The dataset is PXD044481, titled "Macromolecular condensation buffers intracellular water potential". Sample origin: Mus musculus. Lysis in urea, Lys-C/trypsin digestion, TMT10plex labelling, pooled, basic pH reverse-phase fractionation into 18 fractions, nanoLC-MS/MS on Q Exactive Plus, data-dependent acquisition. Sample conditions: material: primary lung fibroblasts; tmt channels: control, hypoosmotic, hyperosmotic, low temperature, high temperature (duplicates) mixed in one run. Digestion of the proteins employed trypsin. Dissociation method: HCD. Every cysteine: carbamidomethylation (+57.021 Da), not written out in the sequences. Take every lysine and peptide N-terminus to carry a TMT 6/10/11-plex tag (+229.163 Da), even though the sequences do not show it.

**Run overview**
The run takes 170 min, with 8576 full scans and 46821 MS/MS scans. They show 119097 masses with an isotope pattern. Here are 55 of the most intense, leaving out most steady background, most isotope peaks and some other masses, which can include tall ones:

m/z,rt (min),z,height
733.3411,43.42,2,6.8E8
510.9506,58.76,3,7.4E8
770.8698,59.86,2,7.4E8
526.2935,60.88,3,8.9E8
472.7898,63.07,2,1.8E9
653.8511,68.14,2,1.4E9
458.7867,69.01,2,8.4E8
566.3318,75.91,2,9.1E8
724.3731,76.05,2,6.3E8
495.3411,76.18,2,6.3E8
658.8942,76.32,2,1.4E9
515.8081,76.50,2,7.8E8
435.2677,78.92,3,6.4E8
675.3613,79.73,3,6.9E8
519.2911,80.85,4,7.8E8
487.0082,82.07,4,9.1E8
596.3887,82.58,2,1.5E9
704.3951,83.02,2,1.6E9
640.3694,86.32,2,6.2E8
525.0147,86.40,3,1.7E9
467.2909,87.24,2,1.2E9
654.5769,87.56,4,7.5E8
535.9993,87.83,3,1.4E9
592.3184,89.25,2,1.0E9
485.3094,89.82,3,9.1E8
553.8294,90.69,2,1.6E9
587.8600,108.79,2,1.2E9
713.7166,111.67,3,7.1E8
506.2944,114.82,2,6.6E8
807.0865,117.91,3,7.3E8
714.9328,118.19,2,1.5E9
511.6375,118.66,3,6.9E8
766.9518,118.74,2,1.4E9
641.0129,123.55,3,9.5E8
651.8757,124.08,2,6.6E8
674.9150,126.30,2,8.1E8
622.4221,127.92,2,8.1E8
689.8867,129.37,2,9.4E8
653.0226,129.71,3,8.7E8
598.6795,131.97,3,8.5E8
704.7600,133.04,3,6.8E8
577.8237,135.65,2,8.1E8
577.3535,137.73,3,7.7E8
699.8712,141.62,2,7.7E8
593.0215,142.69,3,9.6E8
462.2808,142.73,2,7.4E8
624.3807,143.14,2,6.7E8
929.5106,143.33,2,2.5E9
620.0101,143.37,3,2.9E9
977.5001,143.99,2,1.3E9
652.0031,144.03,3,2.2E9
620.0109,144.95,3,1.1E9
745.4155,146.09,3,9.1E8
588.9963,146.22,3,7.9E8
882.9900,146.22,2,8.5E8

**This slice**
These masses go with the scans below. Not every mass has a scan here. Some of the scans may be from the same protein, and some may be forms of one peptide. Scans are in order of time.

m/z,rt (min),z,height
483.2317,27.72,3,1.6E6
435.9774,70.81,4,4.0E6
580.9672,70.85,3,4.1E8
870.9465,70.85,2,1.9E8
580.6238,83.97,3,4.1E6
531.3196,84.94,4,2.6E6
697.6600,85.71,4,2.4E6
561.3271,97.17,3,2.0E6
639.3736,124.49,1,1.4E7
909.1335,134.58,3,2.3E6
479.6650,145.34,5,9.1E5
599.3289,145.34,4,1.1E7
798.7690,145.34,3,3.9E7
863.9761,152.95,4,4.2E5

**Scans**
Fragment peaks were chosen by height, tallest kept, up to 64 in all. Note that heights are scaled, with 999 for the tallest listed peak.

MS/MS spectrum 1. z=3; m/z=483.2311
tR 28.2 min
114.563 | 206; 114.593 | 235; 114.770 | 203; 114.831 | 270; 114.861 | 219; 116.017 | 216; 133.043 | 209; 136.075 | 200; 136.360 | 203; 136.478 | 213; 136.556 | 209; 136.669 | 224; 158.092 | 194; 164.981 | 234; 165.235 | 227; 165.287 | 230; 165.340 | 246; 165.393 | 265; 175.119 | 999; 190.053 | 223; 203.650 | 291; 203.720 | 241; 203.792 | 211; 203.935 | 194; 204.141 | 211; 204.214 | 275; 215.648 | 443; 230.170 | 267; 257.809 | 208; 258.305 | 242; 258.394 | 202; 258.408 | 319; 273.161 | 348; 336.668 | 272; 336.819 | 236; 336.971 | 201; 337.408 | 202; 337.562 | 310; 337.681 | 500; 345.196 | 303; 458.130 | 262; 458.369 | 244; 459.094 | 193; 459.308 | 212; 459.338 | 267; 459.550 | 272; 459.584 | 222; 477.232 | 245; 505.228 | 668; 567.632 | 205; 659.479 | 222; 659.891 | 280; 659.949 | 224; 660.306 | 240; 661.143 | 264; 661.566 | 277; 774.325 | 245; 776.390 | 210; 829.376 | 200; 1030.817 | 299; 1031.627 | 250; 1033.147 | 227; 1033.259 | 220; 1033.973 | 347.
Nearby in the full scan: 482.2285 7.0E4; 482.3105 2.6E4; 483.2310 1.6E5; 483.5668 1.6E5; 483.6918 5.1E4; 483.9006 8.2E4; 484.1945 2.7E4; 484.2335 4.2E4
Rank 1: DCPGDEDRVR (0.99)
Peak annotations: Imm-C(cam) = 133.043, y1-NH3+ = 158.092, y1+ = 175.119, y3++ = 215.648, cleaved tag = 230.170, y4++ = 273.161, y5++ = 337.681, b1+ = 345.196, p-H2O+++ = 477.232, b2+ = 505.228, b5+ = 774.325, y7-NH3+ = 829.376

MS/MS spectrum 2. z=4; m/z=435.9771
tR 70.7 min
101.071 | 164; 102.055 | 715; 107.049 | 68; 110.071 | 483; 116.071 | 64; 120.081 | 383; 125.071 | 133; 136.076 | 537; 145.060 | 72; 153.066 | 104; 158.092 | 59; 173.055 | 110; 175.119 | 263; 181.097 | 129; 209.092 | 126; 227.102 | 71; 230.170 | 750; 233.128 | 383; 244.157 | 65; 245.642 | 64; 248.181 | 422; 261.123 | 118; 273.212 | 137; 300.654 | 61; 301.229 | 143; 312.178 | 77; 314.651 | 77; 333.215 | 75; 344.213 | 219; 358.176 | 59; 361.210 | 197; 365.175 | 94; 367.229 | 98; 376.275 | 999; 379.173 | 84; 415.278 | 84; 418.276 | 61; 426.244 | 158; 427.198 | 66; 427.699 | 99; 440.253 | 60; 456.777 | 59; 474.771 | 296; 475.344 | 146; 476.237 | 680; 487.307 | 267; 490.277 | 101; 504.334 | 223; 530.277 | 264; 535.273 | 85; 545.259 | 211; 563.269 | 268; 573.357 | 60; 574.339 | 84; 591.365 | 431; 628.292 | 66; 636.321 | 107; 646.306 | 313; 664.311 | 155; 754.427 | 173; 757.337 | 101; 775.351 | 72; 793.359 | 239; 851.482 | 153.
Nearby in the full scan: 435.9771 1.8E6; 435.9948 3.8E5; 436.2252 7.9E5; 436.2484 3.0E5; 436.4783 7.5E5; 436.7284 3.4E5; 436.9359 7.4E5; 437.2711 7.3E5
Rank 1: MDSTEPPYSQK (0.99)
Peak annotations: Imm-Q = 101.071, Imm-E = 102.055, Imm-Y = 136.076, int EP-H2O = 209.092, int EP = 227.102, cleaved tag = 230.170, int PY-CO = 233.128, y2-NH3++ = 244.157, int PY = 261.123, a1+ = 333.215, int PPY = 358.176, b1+ = 361.210, y1+ = 376.275, y5++ = 426.244, y6++ = 474.771, b2+ = 476.237, y2-NH3+ = 487.307, y2+ = 504.334, a3+ = 535.273, b3-H2O+ = 545.259, b3+ = 563.269, y3-H2O+ = 573.357, y3-NH3+ = 574.339, y3+ = 591.365, a4+ = 636.321, b4-H2O+ = 646.306, b4+ = 664.311, y4+ = 754.427, b5-H2O+ = 775.351, b5+ = 793.359, y5+ = 851.482

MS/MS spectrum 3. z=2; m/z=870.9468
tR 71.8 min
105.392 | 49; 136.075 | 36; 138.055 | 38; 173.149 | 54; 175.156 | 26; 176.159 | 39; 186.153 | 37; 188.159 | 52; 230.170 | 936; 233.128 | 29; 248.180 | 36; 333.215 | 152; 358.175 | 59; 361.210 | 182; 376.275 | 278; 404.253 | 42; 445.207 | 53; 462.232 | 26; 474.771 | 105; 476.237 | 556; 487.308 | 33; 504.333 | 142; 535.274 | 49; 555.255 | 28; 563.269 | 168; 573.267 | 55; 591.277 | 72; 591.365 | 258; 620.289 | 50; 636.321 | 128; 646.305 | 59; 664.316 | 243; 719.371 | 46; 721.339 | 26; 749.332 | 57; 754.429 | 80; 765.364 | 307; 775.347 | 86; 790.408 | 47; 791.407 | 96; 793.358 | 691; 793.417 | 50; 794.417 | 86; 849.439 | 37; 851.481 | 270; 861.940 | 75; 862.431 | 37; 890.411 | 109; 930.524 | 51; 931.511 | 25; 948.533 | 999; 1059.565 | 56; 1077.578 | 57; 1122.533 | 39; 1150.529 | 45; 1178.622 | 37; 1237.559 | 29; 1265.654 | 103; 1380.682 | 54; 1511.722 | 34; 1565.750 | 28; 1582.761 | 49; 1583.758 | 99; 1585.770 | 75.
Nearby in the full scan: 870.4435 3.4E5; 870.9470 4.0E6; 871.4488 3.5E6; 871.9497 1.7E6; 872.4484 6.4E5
Same neutral mass as scan 2, in a different charge state. Recurring here: scan 2's b4+, b5+, y1+, y2+, y3+, y4+, y5+ and y6++.
Rank 1: MDSTEPPYSQK (0.99)
Peak annotations: Imm-Y = 136.075, cleaved tag = 230.170, a1+ = 333.215, int PPY = 358.175, b1+ = 361.210, y1+ = 376.275, int PPYS = 445.207, y6++ = 474.771, b2+ = 476.237, y2-NH3+ = 487.308, y2+ = 504.333, a3+ = 535.274, b3+ = 563.269, int PPYSQ = 573.267, y3+ = 591.365, a4+ = 636.321, b4-H2O+ = 646.305, b4+ = 664.316, y4+ = 754.429, a5+ = 765.364, b5-H2O+ = 775.347, b5+ = 793.358, y5+ = 851.481, p-H2O++ = 861.940, p-NH3++ = 862.431, b6+ = 890.411, y6-H2O+ = 930.524, y6-NH3+ = 931.511, y6+ = 948.533, y7-H2O+ = 1059.565, y7+ = 1077.578, a8+ = 1122.533, b8+ = 1150.529, y8+ = 1178.622, b9+ = 1237.559, y9+ = 1265.654, y10+ = 1380.682

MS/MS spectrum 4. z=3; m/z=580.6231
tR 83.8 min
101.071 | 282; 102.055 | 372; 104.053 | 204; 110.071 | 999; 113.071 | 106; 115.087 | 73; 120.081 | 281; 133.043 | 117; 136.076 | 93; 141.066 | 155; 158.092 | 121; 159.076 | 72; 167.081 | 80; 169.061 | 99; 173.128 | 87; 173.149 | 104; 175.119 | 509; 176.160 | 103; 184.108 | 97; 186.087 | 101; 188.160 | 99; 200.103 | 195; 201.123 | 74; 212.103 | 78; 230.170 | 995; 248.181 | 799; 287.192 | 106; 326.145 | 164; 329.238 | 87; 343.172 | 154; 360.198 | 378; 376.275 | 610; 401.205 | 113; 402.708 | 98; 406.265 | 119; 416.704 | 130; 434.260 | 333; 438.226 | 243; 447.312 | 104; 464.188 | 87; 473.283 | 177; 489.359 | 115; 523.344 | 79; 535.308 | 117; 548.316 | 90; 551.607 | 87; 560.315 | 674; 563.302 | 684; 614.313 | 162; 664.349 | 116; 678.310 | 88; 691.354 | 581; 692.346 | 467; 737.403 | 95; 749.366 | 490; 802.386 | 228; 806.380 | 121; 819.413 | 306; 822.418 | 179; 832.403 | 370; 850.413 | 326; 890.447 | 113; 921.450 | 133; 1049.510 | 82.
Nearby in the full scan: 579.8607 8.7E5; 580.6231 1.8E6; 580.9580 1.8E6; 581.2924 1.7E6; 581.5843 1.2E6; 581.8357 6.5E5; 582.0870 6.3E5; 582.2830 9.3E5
Rank 1: GFEEGTAQMSLGQR (0.99)
Peak annotations: Imm-Q = 101.071, Imm-E = 102.055, Imm-M = 104.053, Imm-F = 120.081, int GT-H2O = 141.066, y1-NH3+ = 158.092, int GT = 159.076, int SL-CO = 173.128, y1+ = 175.119, int GQ = 186.087, int AQ = 200.103, int SL = 201.123, cleaved tag = 230.170, b1+ = 287.192, y3-NH3+ = 343.172, y3+ = 360.198, y7-H2O++ = 401.205, a2+ = 406.265, b2+ = 434.260, y4+ = 473.283, a3+ = 535.308, y5+ = 560.315, b3+ = 563.302, a4+ = 664.349, y6+ = 691.354, b4+ = 692.346, b5+ = 749.366, y7-NH3+ = 802.386, y7+ = 819.413, a6+ = 822.418, b6-H2O+ = 832.403, b6+ = 850.413, y8+ = 890.447, b7+ = 921.450, b8+ = 1049.510

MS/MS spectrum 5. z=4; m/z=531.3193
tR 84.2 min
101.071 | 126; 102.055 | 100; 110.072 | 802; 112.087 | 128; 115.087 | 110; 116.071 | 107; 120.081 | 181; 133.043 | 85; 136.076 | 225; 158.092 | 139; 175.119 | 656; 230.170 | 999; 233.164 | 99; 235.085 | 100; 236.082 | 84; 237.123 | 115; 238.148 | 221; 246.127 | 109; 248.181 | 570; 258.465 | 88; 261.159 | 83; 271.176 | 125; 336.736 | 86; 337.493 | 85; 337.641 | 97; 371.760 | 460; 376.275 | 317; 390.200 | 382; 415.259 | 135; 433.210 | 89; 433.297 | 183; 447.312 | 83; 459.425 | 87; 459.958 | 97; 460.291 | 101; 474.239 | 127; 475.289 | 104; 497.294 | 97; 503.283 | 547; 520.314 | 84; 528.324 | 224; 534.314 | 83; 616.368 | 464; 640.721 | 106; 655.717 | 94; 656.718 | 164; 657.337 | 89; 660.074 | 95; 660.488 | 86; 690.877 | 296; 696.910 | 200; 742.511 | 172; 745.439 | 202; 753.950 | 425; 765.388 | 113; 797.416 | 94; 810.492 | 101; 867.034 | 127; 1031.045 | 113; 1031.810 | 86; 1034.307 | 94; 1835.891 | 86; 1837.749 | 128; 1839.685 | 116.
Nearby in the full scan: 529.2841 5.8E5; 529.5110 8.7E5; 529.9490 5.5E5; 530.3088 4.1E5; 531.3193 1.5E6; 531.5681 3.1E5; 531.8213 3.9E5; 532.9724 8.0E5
Rank 1: CILPPTRPTDKPLR (0.90)
Peak annotations: Imm-R-NH3 = 112.087, Imm-C(cam) = 133.043, y1-NH3+ = 158.092, y1+ = 175.119, cleaved tag = 230.170, y2-NH3+ = 271.176, y4++ = 371.760, b1+ = 390.200, a2+ = 475.289, b2+ = 503.283, y7++ = 528.324, b7++ = 534.314, b3+ = 616.368, b10++ = 690.877, y10-NH3++ = 696.910, y4+ = 742.511, y11-NH3++ = 745.439, y11++ = 753.950, y12++ = 810.492, y13++ = 867.034

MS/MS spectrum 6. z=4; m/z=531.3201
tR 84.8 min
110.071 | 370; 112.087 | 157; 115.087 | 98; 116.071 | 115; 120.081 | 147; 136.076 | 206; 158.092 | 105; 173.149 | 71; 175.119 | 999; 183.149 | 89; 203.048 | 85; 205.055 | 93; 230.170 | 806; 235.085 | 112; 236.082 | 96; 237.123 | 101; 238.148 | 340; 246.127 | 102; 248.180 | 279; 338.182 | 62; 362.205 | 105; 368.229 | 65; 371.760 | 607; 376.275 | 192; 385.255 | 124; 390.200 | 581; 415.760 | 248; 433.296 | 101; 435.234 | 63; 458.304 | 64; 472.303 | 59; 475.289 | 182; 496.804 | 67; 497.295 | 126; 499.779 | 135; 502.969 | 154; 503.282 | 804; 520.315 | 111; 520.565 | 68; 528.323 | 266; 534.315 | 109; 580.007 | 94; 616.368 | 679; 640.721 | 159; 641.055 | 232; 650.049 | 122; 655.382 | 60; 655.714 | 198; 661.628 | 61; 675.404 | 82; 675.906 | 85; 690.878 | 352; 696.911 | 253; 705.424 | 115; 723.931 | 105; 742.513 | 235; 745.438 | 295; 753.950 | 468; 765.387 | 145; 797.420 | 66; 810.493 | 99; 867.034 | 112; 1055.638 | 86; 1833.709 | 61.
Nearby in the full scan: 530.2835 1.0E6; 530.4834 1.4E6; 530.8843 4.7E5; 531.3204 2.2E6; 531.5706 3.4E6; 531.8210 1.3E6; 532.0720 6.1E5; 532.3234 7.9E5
The same precursor as scan 5. Recurring here: scan 5's b10++, y1+, y4+, y4++, y7++, y11++, y12++ and y13++.
Rank 1: CILPPTRPTDKPLR (0.99)
Peak annotations: Imm-R-NH3 = 112.087, y1-NH3+ = 158.092, y1+ = 175.119, cleaved tag = 230.170, a1+ = 362.205, y3-NH3+ = 368.229, y4++ = 371.760, y3+ = 385.255, b1+ = 390.200, a2+ = 475.289, y11+++ = 502.969, b2+ = 503.282, y7++ = 528.323, b7++ = 534.315, b11+++ = 580.007, b3+ = 616.368, b13+++ = 650.049, b10++ = 690.878, y10-NH3++ = 696.911, y10++ = 705.424, y4+ = 742.513, y11-NH3++ = 745.438, y11++ = 753.950, y12++ = 810.493, y13++ = 867.034, y7+ = 1055.638

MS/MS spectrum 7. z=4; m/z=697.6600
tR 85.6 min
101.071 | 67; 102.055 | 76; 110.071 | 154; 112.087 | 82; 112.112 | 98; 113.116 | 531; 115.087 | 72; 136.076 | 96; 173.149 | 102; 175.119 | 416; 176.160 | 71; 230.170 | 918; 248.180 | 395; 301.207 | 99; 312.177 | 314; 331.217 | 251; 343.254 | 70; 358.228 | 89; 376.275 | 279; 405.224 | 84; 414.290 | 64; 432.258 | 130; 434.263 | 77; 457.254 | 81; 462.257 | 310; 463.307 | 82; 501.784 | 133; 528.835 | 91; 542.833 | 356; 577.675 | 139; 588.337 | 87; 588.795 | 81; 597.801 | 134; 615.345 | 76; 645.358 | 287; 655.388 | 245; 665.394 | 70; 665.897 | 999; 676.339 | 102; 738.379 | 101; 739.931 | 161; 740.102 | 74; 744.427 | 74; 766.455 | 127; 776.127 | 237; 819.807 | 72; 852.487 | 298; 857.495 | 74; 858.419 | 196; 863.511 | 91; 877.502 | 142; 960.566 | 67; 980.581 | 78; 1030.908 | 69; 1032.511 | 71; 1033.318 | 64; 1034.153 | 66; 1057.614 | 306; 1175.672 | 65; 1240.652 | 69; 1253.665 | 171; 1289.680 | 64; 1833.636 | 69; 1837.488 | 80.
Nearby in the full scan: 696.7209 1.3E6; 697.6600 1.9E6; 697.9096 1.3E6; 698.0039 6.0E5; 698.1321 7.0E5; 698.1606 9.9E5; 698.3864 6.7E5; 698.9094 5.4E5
Rank 1: TMPPAKPQPPARPPPPVLPANR (0.99)
Peak annotations: Imm-Q = 101.071, Imm-R-NH3 = 112.087, y1+ = 175.119, cleaved tag = 230.170, b1+ = 331.217, y8++ = 432.258, a2+ = 434.263, y4+ = 457.254, b2+ = 462.257, b6++ = 542.833, b12+++ = 577.675, b8++ = 655.388, y14++ = 739.931, b17+++ = 740.102, y7+ = 766.455, y20+++ = 776.127, y21+++ = 819.807, y16++ = 852.487, b12-NH3++ = 857.495, y8+ = 863.511, y9+ = 960.566, y10+ = 1057.614

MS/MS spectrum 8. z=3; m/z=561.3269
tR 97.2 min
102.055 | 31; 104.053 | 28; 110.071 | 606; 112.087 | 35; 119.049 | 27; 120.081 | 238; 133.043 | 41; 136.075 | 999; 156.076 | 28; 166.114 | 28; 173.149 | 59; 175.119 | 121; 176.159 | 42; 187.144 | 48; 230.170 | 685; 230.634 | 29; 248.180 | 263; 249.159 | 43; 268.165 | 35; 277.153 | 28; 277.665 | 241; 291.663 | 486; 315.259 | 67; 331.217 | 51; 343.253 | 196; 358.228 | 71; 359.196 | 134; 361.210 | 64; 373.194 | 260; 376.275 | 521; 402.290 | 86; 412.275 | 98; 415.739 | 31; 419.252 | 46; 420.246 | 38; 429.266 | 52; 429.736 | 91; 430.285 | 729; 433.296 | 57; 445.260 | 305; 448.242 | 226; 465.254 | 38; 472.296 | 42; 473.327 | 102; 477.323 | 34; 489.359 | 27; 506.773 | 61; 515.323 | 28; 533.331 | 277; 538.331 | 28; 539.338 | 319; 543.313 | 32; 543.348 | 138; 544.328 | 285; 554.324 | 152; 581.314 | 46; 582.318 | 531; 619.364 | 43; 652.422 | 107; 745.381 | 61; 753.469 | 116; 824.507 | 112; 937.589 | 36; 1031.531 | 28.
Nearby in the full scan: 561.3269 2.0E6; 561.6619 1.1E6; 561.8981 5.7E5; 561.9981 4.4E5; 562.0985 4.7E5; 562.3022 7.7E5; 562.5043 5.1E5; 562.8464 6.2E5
Rank 1: TNHYLATLYK (0.99)
Peak annotations: Imm-H = 110.071, Imm-Y = 136.075, cleaved tag = 230.170, int YL-CO = 249.159, int YL = 277.153, b3++ = 291.663, b1+ = 331.217, b4++ = 373.194, y1+ = 376.275, b5++ = 429.736, b2+ = 445.260, b6++ = 465.254, b7-H2O++ = 506.773, y2+ = 539.338, a3+ = 554.324, b3+ = 582.318, y8++ = 619.364, y3+ = 652.422, b4+ = 745.381, y4+ = 753.469, y5+ = 824.507, y6+ = 937.589

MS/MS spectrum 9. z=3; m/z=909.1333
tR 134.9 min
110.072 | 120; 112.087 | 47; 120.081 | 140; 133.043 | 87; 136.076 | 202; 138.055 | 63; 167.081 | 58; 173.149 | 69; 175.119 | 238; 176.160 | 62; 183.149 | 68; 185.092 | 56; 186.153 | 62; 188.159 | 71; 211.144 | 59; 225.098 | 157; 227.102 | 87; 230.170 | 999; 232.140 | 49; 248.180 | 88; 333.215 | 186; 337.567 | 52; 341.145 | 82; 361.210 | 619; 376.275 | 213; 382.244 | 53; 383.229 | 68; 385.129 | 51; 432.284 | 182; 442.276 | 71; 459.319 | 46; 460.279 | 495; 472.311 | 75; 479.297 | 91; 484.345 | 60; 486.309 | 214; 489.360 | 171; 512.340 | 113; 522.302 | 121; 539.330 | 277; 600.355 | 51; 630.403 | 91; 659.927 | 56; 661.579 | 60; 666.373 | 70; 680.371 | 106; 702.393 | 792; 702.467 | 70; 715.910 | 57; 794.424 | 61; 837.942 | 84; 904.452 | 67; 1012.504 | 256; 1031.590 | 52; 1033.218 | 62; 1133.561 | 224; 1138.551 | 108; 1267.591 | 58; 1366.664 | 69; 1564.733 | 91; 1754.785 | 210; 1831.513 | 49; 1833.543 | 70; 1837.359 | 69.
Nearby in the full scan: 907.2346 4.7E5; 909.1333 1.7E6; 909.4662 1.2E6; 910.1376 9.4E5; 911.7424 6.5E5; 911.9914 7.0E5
Rank 1: MVPGKPMCVESFSDYPPLGR (0.99)
Peak annotations: Imm-R-NH3 = 112.087, Imm-F = 120.081, Imm-C(cam) = 133.043, Imm-Y = 136.076, y1+ = 175.119, int PL-CO = 183.149, int PL = 211.144, cleaved tag = 230.170, y2+ = 232.140, a1+ = 333.215, b1+ = 361.210, a2+ = 432.284, y4+ = 442.276, b2+ = 460.279, b5++ = 486.309, int PGK = 512.340, y5-NH3+ = 522.302, y5+ = 539.330, b7++ = 600.355, b8++ = 680.371, y6+ = 702.393, b10++ = 794.424, b11++ = 837.942, y8+ = 904.452, b14++ = 1012.504, y18++ = 1133.561, y10+ = 1138.551, y11+ = 1267.591, y12+ = 1366.664, y15+ = 1754.785

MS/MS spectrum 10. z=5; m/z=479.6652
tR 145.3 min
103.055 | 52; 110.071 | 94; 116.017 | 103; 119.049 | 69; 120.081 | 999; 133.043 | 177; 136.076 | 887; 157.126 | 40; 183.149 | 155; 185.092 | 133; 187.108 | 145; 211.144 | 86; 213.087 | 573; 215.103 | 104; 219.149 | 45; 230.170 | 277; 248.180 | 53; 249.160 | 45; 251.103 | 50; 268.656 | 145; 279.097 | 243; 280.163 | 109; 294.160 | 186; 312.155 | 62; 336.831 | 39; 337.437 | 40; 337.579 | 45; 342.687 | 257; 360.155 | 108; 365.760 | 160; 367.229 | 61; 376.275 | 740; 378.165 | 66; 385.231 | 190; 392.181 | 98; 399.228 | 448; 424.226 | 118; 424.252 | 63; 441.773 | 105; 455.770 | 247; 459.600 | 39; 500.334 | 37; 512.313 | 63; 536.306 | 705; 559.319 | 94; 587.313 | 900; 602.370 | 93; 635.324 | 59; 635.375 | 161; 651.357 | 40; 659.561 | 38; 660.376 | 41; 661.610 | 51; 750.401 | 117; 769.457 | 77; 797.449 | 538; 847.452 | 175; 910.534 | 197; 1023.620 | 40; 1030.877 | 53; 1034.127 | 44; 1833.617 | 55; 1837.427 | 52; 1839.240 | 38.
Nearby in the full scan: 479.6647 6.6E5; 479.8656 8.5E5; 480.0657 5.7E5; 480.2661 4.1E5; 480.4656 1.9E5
Rank 1: HGYPLILYDVFPDVCK (0.99)
Peak annotations: Imm-H = 110.071, Imm-F = 120.081, Imm-C(cam) = 133.043, Imm-Y = 136.076, int PL-CO = 183.149, int PD-CO = 185.092, int DV-CO = 187.108, int PL = 211.144, int PD = 213.087, int DV = 215.103, cleaved tag = 230.170, int YD-CO = 251.103, y2++ = 268.656, int YD = 279.097, b3++ = 294.160, int PDV = 312.155, b4++ = 342.687, int FPD = 360.155, b1+ = 367.229, y1+ = 376.275, int YDV = 378.165, int LYD = 392.181, b5++ = 399.228, y5++ = 424.226, b2+ = 424.252, b6++ = 455.770, b7++ = 512.313, y2+ = 536.306, a3+ = 559.319, b3+ = 587.313, y3+ = 635.375, b9++ = 651.357, y4+ = 750.401, a5+ = 769.457, b5+ = 797.449, y5+ = 847.452, b6+ = 910.534, b7+ = 1023.620

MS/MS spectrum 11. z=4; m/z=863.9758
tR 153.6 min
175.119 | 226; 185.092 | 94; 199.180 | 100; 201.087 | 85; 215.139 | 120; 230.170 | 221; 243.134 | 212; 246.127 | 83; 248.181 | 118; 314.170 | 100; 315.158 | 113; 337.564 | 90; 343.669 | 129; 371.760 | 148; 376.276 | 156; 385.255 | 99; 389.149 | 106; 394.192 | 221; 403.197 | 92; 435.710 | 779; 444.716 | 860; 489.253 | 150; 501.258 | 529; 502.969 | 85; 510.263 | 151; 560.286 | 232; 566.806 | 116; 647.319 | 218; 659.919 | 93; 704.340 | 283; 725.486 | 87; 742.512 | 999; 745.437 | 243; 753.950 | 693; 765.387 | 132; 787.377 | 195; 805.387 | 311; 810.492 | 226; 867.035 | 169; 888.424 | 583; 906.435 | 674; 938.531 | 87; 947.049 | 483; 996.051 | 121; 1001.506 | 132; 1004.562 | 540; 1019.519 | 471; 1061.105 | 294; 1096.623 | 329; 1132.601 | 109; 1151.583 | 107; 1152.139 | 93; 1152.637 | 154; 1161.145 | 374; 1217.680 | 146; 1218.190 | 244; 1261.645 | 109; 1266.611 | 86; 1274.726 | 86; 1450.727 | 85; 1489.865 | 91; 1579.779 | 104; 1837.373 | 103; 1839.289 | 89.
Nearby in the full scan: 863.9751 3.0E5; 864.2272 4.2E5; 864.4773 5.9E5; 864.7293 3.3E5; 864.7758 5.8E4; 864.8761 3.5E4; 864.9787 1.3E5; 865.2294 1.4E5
Against scan 6, this peptide measures about 1330.62 Da heavier. Shared peaks include that scan's y1+, y3+, y4+, y4++, y11++, y11+++, y12++ and y13++.
Rank 1: DGSASGTTLLEALDCILPPTRPTDKPLR (0.99)
Peak annotations: y1+ = 175.119, int EA = 201.087, int TL = 215.139, cleaved tag = 230.170, int LE = 243.134, int LEA = 314.170, y4++ = 371.760, y3+ = 385.255, int LDC = 389.149, b3+ = 489.253, y11+++ = 502.969, b4+ = 560.286, b5+ = 647.319, b6+ = 704.340, y4-NH3+ = 725.486, y4+ = 742.512, y11-NH3++ = 745.437, y11++ = 753.950, b7-H2O+ = 787.377, b7+ = 805.387, y12++ = 810.492, y13++ = 867.035, b8-H2O+ = 888.424, b8+ = 906.435, y14-NH3++ = 938.531, y14++ = 947.049, y15-NH3++ = 996.051, b9-H2O+ = 1001.506, y15++ = 1004.562, b9+ = 1019.519, y16++ = 1061.105, y17++ = 1096.623, b10+ = 1132.601, y18-H2O++ = 1152.139, y18-NH3++ = 1152.637, y18++ = 1161.145, y19++ = 1217.680, y19++ 13C = 1218.190, b11+ = 1261.645, y11-NH3+ = 1489.865

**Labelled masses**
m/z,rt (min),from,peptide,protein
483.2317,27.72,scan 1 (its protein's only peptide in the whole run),DCPGDEDRVR,Ccdc22 (rests on one peptide)
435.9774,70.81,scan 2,MDSTEPPYSQK,Eef1a1
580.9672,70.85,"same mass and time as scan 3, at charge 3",MDSTEPPYSQK,Eef1a1
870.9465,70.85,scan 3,MDSTEPPYSQK,Eef1a1
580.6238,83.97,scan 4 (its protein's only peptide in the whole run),GFEEGTAQMSLGQR,Fkbp1b (rests on one peptide)
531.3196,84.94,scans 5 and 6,CILPPTRPTDKPLR,Eef1a1
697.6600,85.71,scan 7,TMPPAKPQPPARPPPPVLPANR,Pdcd6ip
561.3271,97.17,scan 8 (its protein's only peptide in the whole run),TNHYLATLYK,Pde7a (rests on one peptide)
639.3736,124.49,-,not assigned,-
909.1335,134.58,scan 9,MVPGKPMCVESFSDYPPLGR,Eef1a1
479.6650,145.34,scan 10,HGYPLILYDVFPDVCK,Hibadh
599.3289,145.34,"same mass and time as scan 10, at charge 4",HGYPLILYDVFPDVCK,Hibadh
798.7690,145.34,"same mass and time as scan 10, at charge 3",HGYPLILYDVFPDVCK,Hibadh
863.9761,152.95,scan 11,DGSASGTTLLEALDCILPPTRPTDKPLR,Eef1a1

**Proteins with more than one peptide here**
- Scans 2, 3, 5, 6, 9 and 11: 4 peptides of Elongation factor 1-alpha 1 (Eef1a1, P10126). These scans cover residues 155-165, 220-247 and 404-423 of its 462 residues.